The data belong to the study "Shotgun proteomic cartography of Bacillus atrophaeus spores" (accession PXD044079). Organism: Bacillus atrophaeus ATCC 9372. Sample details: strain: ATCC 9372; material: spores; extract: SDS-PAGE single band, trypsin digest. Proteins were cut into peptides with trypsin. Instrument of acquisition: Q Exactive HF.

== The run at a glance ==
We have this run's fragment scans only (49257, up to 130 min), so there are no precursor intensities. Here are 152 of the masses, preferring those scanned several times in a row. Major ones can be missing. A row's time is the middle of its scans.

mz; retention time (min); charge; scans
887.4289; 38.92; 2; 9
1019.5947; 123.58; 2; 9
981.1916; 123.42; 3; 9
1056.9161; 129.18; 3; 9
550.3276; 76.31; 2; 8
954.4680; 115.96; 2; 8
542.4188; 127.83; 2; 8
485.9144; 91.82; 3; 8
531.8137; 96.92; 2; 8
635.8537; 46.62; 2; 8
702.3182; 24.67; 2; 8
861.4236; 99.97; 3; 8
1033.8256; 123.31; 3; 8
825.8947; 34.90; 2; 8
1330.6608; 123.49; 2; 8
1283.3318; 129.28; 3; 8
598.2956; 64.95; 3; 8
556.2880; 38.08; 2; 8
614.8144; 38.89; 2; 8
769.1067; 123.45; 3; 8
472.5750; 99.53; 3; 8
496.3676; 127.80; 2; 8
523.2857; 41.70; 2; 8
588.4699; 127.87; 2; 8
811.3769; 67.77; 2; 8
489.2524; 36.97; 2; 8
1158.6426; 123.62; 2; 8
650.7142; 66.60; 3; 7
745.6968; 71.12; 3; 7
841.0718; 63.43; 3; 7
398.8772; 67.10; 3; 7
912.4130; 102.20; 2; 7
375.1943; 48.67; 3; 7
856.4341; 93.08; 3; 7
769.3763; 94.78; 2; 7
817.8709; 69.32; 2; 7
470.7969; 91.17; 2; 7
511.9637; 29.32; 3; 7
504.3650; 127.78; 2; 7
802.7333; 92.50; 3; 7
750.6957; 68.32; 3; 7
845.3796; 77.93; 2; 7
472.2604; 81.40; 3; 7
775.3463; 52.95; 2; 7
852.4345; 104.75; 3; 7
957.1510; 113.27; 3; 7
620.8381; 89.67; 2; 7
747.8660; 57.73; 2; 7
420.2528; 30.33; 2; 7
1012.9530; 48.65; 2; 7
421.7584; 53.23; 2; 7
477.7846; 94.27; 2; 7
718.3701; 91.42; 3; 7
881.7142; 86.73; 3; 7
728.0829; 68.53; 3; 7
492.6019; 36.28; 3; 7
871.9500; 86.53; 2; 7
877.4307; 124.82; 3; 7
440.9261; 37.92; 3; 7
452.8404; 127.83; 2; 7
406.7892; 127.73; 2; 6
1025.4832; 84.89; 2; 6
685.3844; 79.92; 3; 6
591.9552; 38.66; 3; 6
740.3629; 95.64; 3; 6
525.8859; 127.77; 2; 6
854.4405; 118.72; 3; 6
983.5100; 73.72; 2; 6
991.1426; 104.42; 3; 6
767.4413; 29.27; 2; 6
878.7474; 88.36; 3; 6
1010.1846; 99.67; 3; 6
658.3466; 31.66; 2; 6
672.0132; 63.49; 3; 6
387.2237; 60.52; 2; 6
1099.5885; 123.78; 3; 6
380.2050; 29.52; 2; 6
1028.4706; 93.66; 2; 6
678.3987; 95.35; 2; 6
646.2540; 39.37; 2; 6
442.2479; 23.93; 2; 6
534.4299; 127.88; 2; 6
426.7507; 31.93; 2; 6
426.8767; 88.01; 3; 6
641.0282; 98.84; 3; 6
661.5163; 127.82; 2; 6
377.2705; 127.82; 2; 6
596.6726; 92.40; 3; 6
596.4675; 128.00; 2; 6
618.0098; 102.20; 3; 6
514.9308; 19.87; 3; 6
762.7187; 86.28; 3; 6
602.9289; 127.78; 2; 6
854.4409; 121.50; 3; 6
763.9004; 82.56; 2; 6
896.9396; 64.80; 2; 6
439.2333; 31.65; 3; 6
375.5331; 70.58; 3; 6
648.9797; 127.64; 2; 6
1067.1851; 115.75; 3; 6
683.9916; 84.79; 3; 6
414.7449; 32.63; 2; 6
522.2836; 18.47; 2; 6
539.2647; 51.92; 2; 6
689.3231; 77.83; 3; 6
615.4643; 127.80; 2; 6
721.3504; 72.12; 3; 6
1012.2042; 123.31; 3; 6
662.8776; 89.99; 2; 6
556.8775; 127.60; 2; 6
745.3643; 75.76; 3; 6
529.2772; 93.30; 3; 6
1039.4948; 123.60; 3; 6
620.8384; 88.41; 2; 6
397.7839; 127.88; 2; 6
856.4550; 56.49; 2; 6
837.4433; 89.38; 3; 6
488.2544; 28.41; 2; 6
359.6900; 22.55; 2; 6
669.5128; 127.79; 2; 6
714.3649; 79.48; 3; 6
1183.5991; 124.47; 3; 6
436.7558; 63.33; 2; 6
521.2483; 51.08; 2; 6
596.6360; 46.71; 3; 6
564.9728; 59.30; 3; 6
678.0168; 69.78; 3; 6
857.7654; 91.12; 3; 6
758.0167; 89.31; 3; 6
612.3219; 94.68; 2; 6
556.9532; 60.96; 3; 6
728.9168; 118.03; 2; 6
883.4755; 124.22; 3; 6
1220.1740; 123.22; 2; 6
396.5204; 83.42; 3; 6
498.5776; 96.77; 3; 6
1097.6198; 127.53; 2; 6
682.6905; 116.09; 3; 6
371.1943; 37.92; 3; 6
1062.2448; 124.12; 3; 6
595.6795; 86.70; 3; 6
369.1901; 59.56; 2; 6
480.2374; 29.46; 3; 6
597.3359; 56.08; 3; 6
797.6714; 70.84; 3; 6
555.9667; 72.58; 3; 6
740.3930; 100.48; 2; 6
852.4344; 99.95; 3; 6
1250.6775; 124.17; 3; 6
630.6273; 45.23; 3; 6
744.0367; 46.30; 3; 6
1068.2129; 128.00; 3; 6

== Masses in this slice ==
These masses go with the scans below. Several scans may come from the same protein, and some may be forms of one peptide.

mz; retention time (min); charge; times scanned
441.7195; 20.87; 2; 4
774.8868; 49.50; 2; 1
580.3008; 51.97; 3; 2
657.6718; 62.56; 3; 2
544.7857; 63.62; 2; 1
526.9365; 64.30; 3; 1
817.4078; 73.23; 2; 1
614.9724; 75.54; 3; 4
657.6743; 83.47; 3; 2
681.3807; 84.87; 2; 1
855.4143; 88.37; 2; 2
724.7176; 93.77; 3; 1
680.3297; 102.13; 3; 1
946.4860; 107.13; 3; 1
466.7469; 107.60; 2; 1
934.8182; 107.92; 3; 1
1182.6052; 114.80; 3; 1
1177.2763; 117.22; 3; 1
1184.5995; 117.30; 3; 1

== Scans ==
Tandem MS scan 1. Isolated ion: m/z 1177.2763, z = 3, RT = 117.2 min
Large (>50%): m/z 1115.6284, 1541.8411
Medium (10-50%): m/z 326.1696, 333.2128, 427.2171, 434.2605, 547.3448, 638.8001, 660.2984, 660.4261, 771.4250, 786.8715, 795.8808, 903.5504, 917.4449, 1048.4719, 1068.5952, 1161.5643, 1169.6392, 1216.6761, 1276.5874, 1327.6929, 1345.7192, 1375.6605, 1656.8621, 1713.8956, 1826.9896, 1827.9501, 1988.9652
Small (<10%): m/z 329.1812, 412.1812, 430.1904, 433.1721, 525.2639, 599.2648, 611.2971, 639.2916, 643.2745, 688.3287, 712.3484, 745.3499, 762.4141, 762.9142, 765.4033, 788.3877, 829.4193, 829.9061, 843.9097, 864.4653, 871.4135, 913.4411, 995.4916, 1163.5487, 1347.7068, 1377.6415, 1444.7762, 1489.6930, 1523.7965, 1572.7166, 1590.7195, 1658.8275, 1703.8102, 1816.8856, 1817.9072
ID: TAMENLKEMIDVNTIIGDPVETPDGSVILTVSK, probability 99%
Source protein: YtfJ (BATR1942_12485, A0ABN3ZEK2)
Identified fragments: 1115.6284 y11 | 1541.8411 y15 | 1216.6761 y12 | 1713.8956 y17 | 786.8715 b14-H2O^2 | 1345.7192 y13 | 795.8808 b14^2 | 1161.5643 b10 | 771.4250 y15^2 | 1375.6605 b12 | 1276.5874 b11 | 1988.9652 b18 | 434.2605 y4 | 638.8001 b11^2 | 1826.9896 y18 | 903.5504 y9 | 427.2171 PVET internal | 547.3448 y5 | 326.1696 PVE internal | 1048.4719 b9 | 660.4261 y6 | 1656.8621 y16 | 660.2984 b6 | 917.4449 b8 | 333.2128 y3 | 1327.6929 y13-H2O | 788.3877 b7 | 1489.6930 b13 | 1444.7762 y14 | 688.3287 b12^2 | 1377.6415 b26-NH3^2 | 762.9142 y15-NH3^2 | 643.2745 b6-NH3 | 745.3499 b13^2 | 762.4141 y15-H2O^2 | 1703.8102 b15 | 1572.7166 b14-H2O | 329.1812 NTI internal | 843.9097 b15-NH3^2 | 1816.8856 b16 | 430.1904 DVNT internal | 1590.7195 b14 | 433.1721 b4

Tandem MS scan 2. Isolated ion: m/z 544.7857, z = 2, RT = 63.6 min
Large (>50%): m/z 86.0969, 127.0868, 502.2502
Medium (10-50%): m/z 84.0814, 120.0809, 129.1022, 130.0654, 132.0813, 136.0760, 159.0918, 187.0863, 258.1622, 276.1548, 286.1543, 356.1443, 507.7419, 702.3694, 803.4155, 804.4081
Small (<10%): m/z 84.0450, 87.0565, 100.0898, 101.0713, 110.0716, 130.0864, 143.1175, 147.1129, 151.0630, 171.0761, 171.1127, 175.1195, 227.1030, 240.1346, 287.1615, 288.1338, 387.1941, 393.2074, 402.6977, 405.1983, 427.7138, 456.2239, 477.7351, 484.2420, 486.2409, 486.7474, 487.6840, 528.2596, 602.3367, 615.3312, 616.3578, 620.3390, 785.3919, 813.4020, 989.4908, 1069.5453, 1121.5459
ID: VWTSIPEEK, probability 99%
Source protein: DinB-like domain-containing protein (BATR1942_00360, A0ABN3Z8P8)
Identified fragments: 502.2502 y4 | 86.0969 immonium L/I | 803.4155 y7 | 286.1543 b2 | 258.1622 a2 | 129.1022 y1-H2O | 84.0814 immonium K-NH3 | 159.0918 immonium W | 276.1548 y2 | 356.1443 PEE internal | 702.3694 y6 | 84.0450 immonium E-H2O | 147.1129 y1 | 615.3312 y5 | 130.0864 y1-NH3 | 288.1338 WT internal | 484.2420 y4-H2O | 989.4908 y8 | 813.4020 b7 | 486.7474 y8-H2O^2 iso1 | 405.1983 y3 | 486.2409 y8-H2O^2 | 227.1030 PE internal | 393.2074 y7-H2O^2 | 456.2239 b4-H2O | 785.3919 y7-H2O

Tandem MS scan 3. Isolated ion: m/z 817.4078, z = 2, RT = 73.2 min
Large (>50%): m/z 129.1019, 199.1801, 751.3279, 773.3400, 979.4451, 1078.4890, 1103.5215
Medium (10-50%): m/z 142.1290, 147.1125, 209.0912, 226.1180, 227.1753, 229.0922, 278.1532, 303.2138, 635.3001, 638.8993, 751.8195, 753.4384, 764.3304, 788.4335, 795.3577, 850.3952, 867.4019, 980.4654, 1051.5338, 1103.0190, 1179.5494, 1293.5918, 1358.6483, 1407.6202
ID: LINNTVENTDEIMK, probability 99%
Source protein: Aromatic acid exporter family protein (BATR1942_01925, A0ABN3Z7E1)
Identified fragments: 199.1801 a2 | 979.4451 y8 | 1078.4890 y9 | 129.1019 y1-H2O | 227.1753 b2 | 1407.6202 y12 | 278.1532 y2 | 850.3952 y7 | 229.0922 NN internal | 147.1125 y1 | 1293.5918 y11 | 635.3001 y5 | 1179.5494 y10

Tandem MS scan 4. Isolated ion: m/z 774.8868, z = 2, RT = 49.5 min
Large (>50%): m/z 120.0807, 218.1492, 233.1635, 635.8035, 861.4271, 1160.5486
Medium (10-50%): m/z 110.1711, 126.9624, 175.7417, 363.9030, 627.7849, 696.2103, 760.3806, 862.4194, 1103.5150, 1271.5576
ID: FLQGNQTDAQEVAK, probability 90%
Source protein: Blue light GTP-binding receptor (BATR1942_12940, A0ABN3ZCI3)
Identified fragments: 233.1635 a2 | 635.8035 y12-H2O^2 | 1160.5486 y11 | 861.4271 y8 | 120.0807 immonium F | 218.1492 y2 | 760.3806 y7 | 1103.5150 b10

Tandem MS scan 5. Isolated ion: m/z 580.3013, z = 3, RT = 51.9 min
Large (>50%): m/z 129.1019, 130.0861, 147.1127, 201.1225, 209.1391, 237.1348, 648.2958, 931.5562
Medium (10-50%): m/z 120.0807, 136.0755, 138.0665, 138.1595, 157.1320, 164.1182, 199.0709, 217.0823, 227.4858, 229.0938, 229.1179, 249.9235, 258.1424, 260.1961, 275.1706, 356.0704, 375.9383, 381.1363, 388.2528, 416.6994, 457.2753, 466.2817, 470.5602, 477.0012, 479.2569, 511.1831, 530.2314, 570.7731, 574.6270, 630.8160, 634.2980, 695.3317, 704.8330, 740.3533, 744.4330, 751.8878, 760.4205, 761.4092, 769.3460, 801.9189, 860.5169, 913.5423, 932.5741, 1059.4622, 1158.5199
ID: HVLESEHYYHLAIK, probability 99%
Source protein: DinB-like domain-containing protein (BATR1942_00360, A0ABN3Z8P8)
Identified fragments: 147.1127 y1 | 209.1391 a2 | 129.1019 y1-H2O | 130.0861 y1-NH3 | 648.2958 b10^2 | 237.1348 b2 | 695.3317 b6 | 416.6994 b7^2 | 751.8878 y12^2 | 136.0755 immonium Y | 740.3533 b12^2 | 199.0709 ES-H2O internal | 704.8330 b11^2 | 260.1961 y2 | 744.4330 y6 | 574.6270 precursor-NH3^3 | 479.2569 b4 | 1158.5199 b9 | 630.8160 y10^2 | 217.0823 ES internal

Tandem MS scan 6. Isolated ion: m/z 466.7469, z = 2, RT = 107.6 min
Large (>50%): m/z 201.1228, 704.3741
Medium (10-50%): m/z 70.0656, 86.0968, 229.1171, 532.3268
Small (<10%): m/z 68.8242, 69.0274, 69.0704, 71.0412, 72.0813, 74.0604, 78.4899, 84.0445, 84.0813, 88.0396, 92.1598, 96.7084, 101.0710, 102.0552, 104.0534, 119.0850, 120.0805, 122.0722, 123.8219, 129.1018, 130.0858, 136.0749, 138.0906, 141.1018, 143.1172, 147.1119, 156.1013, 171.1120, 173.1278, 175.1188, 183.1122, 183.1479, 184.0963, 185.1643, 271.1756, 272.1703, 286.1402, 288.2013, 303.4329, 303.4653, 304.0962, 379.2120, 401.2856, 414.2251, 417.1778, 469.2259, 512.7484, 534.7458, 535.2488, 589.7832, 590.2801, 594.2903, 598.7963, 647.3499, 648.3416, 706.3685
ID: DLGDMLLR, probability 99%
Source protein: DinB-like domain-containing protein (BATR1942_00360, A0ABN3Z8P8)
Identified fragments: 201.1228 a2 | 704.3741 y6 | 86.0968 immonium L/I | 532.3268 y4 | 229.1171 b2 | 175.1188 y1 | 647.3499 y5 | 88.0396 a1 | 401.2856 y3 | 143.1172 LG-CO internal | 417.1778 LGDM internal | 271.1756 y2-NH3 | 288.2013 y2 | 304.0962 GDM internal | 104.0534 immonium M | 286.1402 b3 | 171.1120 LG internal

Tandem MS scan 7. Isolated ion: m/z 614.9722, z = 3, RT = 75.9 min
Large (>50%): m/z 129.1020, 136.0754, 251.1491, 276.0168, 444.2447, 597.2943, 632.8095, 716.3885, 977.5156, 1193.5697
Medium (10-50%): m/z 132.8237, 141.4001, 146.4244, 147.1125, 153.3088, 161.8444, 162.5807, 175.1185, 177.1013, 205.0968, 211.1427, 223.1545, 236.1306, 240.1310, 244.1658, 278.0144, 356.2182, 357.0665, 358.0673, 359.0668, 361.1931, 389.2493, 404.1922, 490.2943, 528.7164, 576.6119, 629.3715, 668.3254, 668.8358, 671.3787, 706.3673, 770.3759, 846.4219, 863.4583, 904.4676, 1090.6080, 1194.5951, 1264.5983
ID: VGFGFAAGGSEFGSKPAEK, probability 99%
Source protein: YtfJ (BATR1942_12485, A0ABN3ZEK2)
Identified fragments: 129.1020 a2 | 716.3885 y7 | 444.2447 y4 | 632.8095 y13^2 | 1193.5697 y12 | 597.2943 y12^2 | 147.1125 y1 | 863.4583 y8 | 668.3254 y14^2 | 361.1931 b4 | 1264.5983 y13 | 770.3759 y16^2 | 846.4219 y8-NH3

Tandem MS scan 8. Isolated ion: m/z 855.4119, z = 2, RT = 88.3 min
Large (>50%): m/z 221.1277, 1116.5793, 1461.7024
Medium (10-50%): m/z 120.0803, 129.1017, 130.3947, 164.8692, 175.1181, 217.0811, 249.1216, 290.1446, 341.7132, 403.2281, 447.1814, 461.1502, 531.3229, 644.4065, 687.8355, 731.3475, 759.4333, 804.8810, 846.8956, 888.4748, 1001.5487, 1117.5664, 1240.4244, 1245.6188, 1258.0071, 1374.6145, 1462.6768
ID: TFSEEDLEDIKIDR, probability 99%
Source protein: DinB-like domain-containing protein (BATR1942_00360, A0ABN3Z8P8)
Identified fragments: 221.1277 a2 | 1461.7024 y12 | 1116.5793 y9 | 731.3475 y12^2 | 644.4065 y5 | 1245.6188 y10 | 1001.5487 y8 | 249.1216 b2 | 759.4333 y6 | 888.4748 y7 | 531.3229 y4 | 175.1181 y1 | 217.0811 SE internal | 687.8355 y11^2 | 461.1502 SEED internal | 290.1446 y2 | 846.8956 precursor-NH3^2 | 804.8810 y13^2 | 120.0803 immonium F | 403.2281 y3 | 447.1814 b4-H2O

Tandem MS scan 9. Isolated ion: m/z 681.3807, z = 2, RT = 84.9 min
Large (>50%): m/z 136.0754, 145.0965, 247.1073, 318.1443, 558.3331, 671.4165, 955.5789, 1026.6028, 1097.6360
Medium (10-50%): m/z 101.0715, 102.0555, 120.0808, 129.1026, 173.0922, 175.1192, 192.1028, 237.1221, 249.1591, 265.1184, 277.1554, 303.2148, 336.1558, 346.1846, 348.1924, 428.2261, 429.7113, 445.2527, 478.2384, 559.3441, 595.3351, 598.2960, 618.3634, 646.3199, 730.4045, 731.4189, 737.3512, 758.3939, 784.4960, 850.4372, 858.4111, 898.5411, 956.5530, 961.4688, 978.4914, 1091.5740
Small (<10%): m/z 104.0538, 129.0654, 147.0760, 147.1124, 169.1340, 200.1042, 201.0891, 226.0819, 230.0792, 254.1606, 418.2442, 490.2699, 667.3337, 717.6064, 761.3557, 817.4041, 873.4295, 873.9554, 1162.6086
ID: YTAAGNLLIVGNR, probability 99%
Source protein: Transcriptional regulator (BATR1942_12430, A0ABM5M010)
Identified fragments: 136.0754 immonium Y | 955.5789 y9 | 671.4165 y6 | 1097.6360 y11 | 145.0965 TA-CO internal | 558.3331 y5 | 318.1443 b3-H2O | 247.1073 b2-H2O | 1026.6028 y10 | 445.2527 y4 | 173.0922 TA internal | 175.1192 y1 | 237.1221 a2 | 346.1846 y3 | 898.5411 y8 | 101.0715 AG-CO internal | 265.1184 b2 | 784.4960 y7 | 336.1558 b3 | 428.2261 y4-NH3 | 200.1042 AAG internal | 129.0654 AG internal

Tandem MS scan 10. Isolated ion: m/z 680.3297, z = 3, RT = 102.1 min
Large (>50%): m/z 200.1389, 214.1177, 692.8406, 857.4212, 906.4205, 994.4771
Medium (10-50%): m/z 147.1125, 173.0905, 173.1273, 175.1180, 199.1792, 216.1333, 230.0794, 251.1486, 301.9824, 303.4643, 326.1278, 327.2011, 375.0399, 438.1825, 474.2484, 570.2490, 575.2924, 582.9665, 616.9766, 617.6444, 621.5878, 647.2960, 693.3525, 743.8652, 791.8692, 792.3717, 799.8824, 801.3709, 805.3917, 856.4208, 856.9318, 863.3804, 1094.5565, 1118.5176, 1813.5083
ID: unassigned

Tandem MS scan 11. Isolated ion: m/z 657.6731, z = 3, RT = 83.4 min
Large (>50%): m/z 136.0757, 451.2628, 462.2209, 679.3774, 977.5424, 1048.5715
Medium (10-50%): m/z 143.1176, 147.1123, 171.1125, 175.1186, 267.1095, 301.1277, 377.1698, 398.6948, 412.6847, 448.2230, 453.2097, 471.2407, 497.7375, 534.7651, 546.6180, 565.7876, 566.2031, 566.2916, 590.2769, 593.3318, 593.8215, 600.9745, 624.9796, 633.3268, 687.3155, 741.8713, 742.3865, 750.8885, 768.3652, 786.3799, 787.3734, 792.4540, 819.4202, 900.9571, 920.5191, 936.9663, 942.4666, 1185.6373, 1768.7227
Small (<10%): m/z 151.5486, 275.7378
ID: VAYHESVHAGQLLDYLR, probability 99%
Source protein: DinB-like domain-containing protein (BATR1942_00360, A0ABN3Z8P8)
Identified fragments: 977.5424 y8 | 1048.5715 y9 | 679.3774 y5 | 451.2628 y3 | 462.2209 b8^2 | 136.0757 immonium Y | 566.2916 y4 | 786.3799 b7 | 590.2769 b11^2 | 792.4540 y6 | 819.4202 y14^2 | 171.1125 b2 | 175.1186 y1 | 600.9745 y15^3 | 920.5191 y7 | 546.6180 y14^3 | 900.9571 y15^2 | 750.8885 y13^2 | 1185.6373 y10 | 768.3652 b7-H2O | 143.1176 a2 | 742.3865 y13-NH3^2 | 593.3318 y10^2 | 687.3155 b6 | 497.7375 b9^2 | 301.1277 YH internal | 453.2097 b8-H2O^2 | 267.1095 HE internal | 471.2407 b4

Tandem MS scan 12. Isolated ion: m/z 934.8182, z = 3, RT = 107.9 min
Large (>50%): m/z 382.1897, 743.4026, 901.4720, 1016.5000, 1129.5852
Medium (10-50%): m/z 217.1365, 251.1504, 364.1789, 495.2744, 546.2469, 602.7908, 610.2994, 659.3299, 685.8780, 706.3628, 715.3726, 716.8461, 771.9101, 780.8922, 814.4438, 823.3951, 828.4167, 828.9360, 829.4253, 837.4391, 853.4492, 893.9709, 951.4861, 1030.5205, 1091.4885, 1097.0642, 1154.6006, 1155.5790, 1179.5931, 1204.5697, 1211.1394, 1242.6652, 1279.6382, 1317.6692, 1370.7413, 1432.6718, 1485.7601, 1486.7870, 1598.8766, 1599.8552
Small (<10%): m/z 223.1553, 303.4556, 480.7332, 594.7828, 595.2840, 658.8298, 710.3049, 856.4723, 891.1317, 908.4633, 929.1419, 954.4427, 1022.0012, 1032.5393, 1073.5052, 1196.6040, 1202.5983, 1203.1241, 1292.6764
ID: MLHLDENTHLIDKLLDSAPQTIER, probability 99%
Source protein: YtfJ (BATR1942_12485, A0ABN3ZEK2)
Identified fragments: 743.4026 y6 | 382.1897 b3 | 1129.5852 y10 | 1016.5000 y9 | 901.4720 y8 | 1242.6652 y11 | 1154.6006 y20^2 | 1211.1394 y21^2 | 837.4391 b14^2 | 780.8922 b13^2 | 814.4438 y7 | 1598.8766 y14 | 716.8461 b12^2 | 951.4861 b16^2 | 602.7908 b10^2 | 495.2744 b4 | 659.3299 b11^2 | 251.1504 LH internal | 1317.6692 b11 | 546.2469 b9^2 | 217.1365 a2 | 893.9709 b15^2 | 1370.7413 y12 | 364.1789 b3-H2O | 1030.5205 b18^2 | 828.9360 b14-NH3^2 | 1432.6718 b12 | 685.8780 y12^2 | 1091.4885 b9 | 828.4167 b14-H2O^2 | 610.2994 b5 | 1204.5697 b10 | 1097.0642 y19^2 | 929.1419 precursor-NH3^3 | 1202.5983 y21-NH3^2 | 891.1317 y23^3 | 223.1553 LH-CO internal | 1032.5393 y18^2 | 856.4723 y15^2 | 954.4427 b8 | 1022.0012 b18-NH3^2

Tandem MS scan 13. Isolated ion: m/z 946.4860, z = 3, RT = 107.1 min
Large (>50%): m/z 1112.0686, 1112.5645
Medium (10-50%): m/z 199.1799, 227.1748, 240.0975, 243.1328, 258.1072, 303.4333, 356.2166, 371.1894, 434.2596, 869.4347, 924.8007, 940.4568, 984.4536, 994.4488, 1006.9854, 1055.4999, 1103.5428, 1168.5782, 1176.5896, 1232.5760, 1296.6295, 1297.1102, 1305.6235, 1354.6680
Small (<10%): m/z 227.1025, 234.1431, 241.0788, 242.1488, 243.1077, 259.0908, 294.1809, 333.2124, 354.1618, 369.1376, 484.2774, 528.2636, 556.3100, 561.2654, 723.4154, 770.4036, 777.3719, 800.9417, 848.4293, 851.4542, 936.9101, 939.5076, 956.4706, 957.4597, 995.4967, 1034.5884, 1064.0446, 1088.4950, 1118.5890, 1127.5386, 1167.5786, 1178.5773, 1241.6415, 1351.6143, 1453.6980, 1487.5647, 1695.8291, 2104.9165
ID: unknown
Part of the spectrum fits: LLEQEPITTDGGKVWIADSSNFTVSK (3+), giving 227.1748 b2 | 234.1431 y2 | 333.2124 y3 | 356.2166 b3 | 434.2596 y4 | 484.2774 b4 | 869.4347 y8 | 1055.4999 y10 | 1168.5782 y11 | 1354.6680 y12

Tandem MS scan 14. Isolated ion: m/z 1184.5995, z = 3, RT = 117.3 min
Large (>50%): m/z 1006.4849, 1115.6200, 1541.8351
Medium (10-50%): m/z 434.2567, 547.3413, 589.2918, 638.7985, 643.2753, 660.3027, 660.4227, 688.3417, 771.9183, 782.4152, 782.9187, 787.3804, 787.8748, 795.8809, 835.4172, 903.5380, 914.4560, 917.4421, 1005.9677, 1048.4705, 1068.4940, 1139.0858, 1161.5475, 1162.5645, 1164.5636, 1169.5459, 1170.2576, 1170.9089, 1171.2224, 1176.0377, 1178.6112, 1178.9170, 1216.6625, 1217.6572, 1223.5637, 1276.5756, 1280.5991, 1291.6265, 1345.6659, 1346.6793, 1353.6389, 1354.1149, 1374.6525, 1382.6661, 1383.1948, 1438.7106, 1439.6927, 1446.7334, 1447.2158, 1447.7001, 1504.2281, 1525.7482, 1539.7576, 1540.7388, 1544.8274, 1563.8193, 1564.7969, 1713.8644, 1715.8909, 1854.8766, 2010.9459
ID: TAMENLKEMIDVNTIIGDPVETPDGSVILTVSK with a sodium ion in place of a proton (+21.982 Da); the site is not settled, probability 40%
Source protein: YtfJ (BATR1942_12485, A0ABN3ZEK2), if the peptide is right
Identified fragments: 1541.8351 y15 | 1115.6200 y11 | 1005.9677 b18^2 | 1178.9170 precursor-NH3^3 | 434.2567 y4 | 787.8748 b14-NH3^2 iso1 | 547.3413 y5 | 1382.6661 y26^2 | 688.3417 b12^2 | 903.5380 y9 | 1217.6572 y12 iso1 | 1048.4705 b9 | 1446.7334 y27^2 | 660.3027 b6 | 795.8809 b14^2 | 1216.6625 y12 | 787.3804 b14-NH3^2 | 660.4227 y6 | 1276.5756 b11 | 638.7985 b11^2 | 1161.5475 b10 | 1353.6389 b25^2 | 917.4421 b8 | 1178.6112 precursor-H2O^3 | 2010.9459 b18 | 643.2753 b6-NH3

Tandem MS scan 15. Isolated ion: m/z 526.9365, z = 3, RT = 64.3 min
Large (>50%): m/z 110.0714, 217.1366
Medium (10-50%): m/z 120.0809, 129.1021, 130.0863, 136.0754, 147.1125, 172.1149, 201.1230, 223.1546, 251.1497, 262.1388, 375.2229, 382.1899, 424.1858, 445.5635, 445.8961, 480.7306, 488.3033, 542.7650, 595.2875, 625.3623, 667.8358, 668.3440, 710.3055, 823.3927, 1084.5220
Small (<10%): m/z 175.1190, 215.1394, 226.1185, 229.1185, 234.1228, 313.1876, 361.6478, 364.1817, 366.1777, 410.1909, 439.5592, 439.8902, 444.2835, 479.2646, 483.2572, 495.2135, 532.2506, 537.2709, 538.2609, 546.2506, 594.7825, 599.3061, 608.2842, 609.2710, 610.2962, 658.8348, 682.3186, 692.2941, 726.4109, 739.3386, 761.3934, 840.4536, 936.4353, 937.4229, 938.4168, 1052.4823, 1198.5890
Relative to scan 12, this peptide measures about 1223.65 Da lighter. Recurring here: that scan's b3, b5 and b9^2. Shifted by that mass, divided by the ion's charge: scan 12's y14 to 375.2229 (y3 here), y20^2 to 542.7650 (y9^2 here), y21^2 to 599.3061 (y10^2 here), y23^3 to 483.2572 (y12^3 here).
ID: MLHLDENTHLIDK, probability 99%
Source protein: YtfJ (BATR1942_12485, A0ABN3ZEK2)
Identified fragments: 110.0714 immonium H | 217.1366 a2 | 129.1021 y1-H2O | 251.1497 LH internal | 262.1388 y2 | 130.0863 y1-NH3 | 147.1125 y1 | 382.1899 b3 | 223.1546 LH-CO internal | 488.3033 y4 | 375.2229 y3 | 667.8358 y11^2 | 1084.5220 y9 | 542.7650 y9^2 | 625.3623 y5 | 201.1230 LD-CO internal | 599.3061 y10^2 | 546.2506 b9^2 | 366.1777 HLD internal | 229.1185 LD internal | 313.1876 y5^2 | 739.3386 b6 | 610.2962 b5 | 658.8348 y11-H2O^2 | 726.4109 y6 | 483.2572 y12^3 | 840.4536 y7 | 364.1817 b3-H2O

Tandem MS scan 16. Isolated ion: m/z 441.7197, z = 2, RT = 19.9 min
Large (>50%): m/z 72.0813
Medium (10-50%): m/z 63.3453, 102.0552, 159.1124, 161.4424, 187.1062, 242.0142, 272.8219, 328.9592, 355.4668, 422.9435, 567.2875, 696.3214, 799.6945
ID: VSEGTAYR, probability 90%
Source protein: Transcriptional regulator (BATR1942_12430, A0ABM5M010)
Identified fragments: 72.0813 immonium V | 159.1124 a2 | 567.2875 y5 | 696.3214 y6 | 187.1062 b2 | 102.0552 immonium E

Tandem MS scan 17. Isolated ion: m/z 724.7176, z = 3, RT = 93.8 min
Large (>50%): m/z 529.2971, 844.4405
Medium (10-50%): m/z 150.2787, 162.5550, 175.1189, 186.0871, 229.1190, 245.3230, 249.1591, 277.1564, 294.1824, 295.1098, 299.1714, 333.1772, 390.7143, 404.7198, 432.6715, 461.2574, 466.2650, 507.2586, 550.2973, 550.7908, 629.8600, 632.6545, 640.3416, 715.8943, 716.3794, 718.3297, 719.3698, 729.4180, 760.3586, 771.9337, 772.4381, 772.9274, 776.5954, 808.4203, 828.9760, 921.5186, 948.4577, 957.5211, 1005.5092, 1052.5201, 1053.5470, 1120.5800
ID: ATKHEQILMYIDSLPVGEK, probability 90%
Source protein: Transcriptional regulator (BATR1942_12430, A0ABM5M010)
Identified fragments: 529.2971 y5 | 844.4405 y8 | 957.5211 y9 | 729.4180 y7 | 1120.5800 y10 | 333.1772 y3 | 808.4203 b7 | 921.5186 b8 | 461.2574 b8^2 | 404.7198 b7^2

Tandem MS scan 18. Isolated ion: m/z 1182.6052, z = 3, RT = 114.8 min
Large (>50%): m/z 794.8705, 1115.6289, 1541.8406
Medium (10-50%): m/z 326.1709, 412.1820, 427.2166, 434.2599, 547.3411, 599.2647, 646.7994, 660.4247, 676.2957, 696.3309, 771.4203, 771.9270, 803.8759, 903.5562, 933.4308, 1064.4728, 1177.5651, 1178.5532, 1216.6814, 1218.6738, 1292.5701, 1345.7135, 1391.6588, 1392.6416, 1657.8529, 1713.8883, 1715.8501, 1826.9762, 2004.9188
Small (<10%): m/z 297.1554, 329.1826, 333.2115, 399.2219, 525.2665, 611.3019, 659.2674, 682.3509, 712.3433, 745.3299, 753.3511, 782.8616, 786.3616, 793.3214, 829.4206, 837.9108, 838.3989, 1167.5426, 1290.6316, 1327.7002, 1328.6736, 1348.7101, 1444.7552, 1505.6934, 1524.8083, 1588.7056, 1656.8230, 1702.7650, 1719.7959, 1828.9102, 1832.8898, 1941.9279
Against scan 1, the neutral mass is about 15.99 Da heavier. Shared peaks include scan 1's y9, y11, y12, y13, y15, y15^2, y17 and y18. Shifted by that mass: that scan's b6 to 676.2957, b8 to 933.4308, b9 to 1064.4728, b10 to 1177.5651, b11 to 1292.5701.
ID: TAM[Oxidation]ENLKEMIDVNTIIGDPVETPDGSVILTVSK, probability 99%
Source protein: YtfJ (BATR1942_12485, A0ABN3ZEK2)
Identified fragments: 1115.6289 y11 | 1541.8406 y15 | 794.8705 b14-H2O^2 | 1216.6814 y12 | 1713.8883 y17 | 1345.7135 y13 | 803.8759 b14^2 | 1177.5651 b10 | 1391.6588 b12 | 771.9270 y15^2 iso1 | 1826.9762 y18 | 771.4203 y15^2 | 646.7994 b11^2 | 547.3411 y5 | 903.5562 y9 | 1292.5701 b11 | 434.2599 y4 | 326.1709 PVE internal | 427.2166 PVET internal | 660.4247 y6 | 696.3309 b12^2 | 676.2957 b6 | 933.4308 b8 | 1064.4728 b9 | 1656.8230 b31^2 | 1327.7002 y13-H2O | 753.3511 b13^2 | 1719.7959 b15 | 333.2115 y3 | 399.2219 IIGD internal | 1832.8898 b16 | 329.1826 NTI internal | 1328.6736 y13-NH3 | 1505.6934 b13 | 1524.8083 y15-NH3 | 659.2674 b6-NH3 | 1588.7056 b14-H2O

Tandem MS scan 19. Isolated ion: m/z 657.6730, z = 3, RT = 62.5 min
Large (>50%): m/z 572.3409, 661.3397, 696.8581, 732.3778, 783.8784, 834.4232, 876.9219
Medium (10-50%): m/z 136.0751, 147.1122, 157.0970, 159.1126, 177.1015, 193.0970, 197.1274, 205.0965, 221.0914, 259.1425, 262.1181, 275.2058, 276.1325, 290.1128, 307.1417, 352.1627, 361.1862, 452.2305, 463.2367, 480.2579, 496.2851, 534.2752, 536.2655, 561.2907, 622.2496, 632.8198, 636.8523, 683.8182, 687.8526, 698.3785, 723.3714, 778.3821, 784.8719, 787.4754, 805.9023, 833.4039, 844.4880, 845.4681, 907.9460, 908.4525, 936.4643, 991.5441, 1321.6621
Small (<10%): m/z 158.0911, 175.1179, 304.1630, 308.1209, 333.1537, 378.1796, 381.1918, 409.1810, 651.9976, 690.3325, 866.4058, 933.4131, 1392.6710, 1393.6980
Relative to scan 7, this peptide measures about 128.10 Da heavier. The peaks in common include scan 7's b4 and y1. Moved by the same mass, divided by the ion's charge: scan 7's y4 to 572.3409 (y5 here), y7 to 844.4880 (y8 here), y8 to 991.5441 (y9 here), y12 to 1321.6621 (y13 here), y12^2 to 661.3397 (y13^2 here).
ID: VGFGFAAGGSEFGSKPAEKK, probability 99%
Source protein: YtfJ (BATR1942_12485, A0ABN3ZEK2)
Identified fragments: 696.8581 y14^2 | 732.3778 y15^2 | 661.3397 y13^2 | 834.4232 y17^2 | 572.3409 y5 | 844.4880 y8 | 936.4643 y19^2 | 205.0965 GF internal | 991.5441 y9 | 177.1015 GF-CO internal | 833.4039 b10-H2O | 147.1122 y1 | 275.2058 y2 | 805.9023 y16^2 | 262.1181 GFG internal | 361.1862 b4 | 1321.6621 y13 | 157.0970 b2 | 276.1325 GFA internal | 908.4525 y18^2 iso1 | 632.8198 y12^2 | 907.9460 y18^2 | 496.2851 y9^2 | 723.3714 y15-H2O^2 | 352.1627 FGF internal | 787.4754 y7 | 687.8526 y14-H2O^2 | 561.2907 b6-H2O | 651.9976 precursor-NH3^3 | 304.1630 b3

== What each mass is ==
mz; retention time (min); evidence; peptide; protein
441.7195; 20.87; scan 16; VSEGTAYR; Transcriptional regulator (A0ABM5M010)
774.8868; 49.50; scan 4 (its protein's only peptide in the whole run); FLQGNQTDAQEVAK; Blue light GTP-binding receptor (A0ABN3ZCI3) (rests on one peptide)
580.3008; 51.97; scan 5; HVLESEHYYHLAIK; DinB-like domain-containing protein (A0ABN3Z8P8)
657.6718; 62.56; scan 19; VGFGFAAGGSEFGSKPAEKK; YtfJ (A0ABN3ZEK2)
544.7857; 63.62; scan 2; VWTSIPEEK; DinB-like domain-containing protein (A0ABN3Z8P8)
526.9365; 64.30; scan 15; MLHLDENTHLIDK; YtfJ (A0ABN3ZEK2)
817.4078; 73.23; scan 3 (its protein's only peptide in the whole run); LINNTVENTDEIMK; Aromatic acid exporter family protein (A0ABN3Z7E1) (rests on one peptide)
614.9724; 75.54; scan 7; VGFGFAAGGSEFGSKPAEK; YtfJ (A0ABN3ZEK2)
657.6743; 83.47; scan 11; VAYHESVHAGQLLDYLR; DinB-like domain-containing protein (A0ABN3Z8P8)
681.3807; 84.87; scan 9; YTAAGNLLIVGNR; Transcriptional regulator (A0ABM5M010)
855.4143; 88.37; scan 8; TFSEEDLEDIKIDR; DinB-like domain-containing protein (A0ABN3Z8P8)
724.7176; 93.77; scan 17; ATKHEQILMYIDSLPVGEK; Transcriptional regulator (A0ABM5M010)
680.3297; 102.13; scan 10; no label; -
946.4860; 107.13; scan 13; no label; -
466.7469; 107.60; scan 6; DLGDMLLR; DinB-like domain-containing protein (A0ABN3Z8P8)
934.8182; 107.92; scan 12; MLHLDENTHLIDKLLDSAPQTIER; YtfJ (A0ABN3ZEK2)
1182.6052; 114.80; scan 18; TAM[Oxidation]ENLKEMIDVNTIIGDPVETPDGSVILTVSK; YtfJ (A0ABN3ZEK2)
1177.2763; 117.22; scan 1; TAMENLKEMIDVNTIIGDPVETPDGSVILTVSK; YtfJ (A0ABN3ZEK2)
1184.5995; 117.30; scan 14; TAMENLKEMIDVNTIIGDPVETPDGSVILTVSK and a sodium ion in place of a proton (+21.982 Da), position not fixed by the fragments (only a guess); YtfJ (A0ABN3ZEK2), if the peptide is right

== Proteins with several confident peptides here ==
- Scans 1, 7, 12, 15, 18 and 19: 5 peptides of YtfJ (BATR1942_12485, A0ABN3ZEK2). These scans cover residues 12-64 and 102-125 of its 146 residues. Scan 14 may belong here too.
- Scans 2, 5, 6, 8 and 11: 5 peptides of DinB-like domain-containing protein (BATR1942_00360, A0ABN3Z8P8). These scans cover residues 21-29, 47-60, 100-113 and 121-145 of its 156 residues.
- Scans 9, 16 and 17: 3 peptides of Transcriptional regulator (BATR1942_12430, A0ABM5M010). These scans cover residues 2-20, 32-39 and 112-124 of its 439 residues.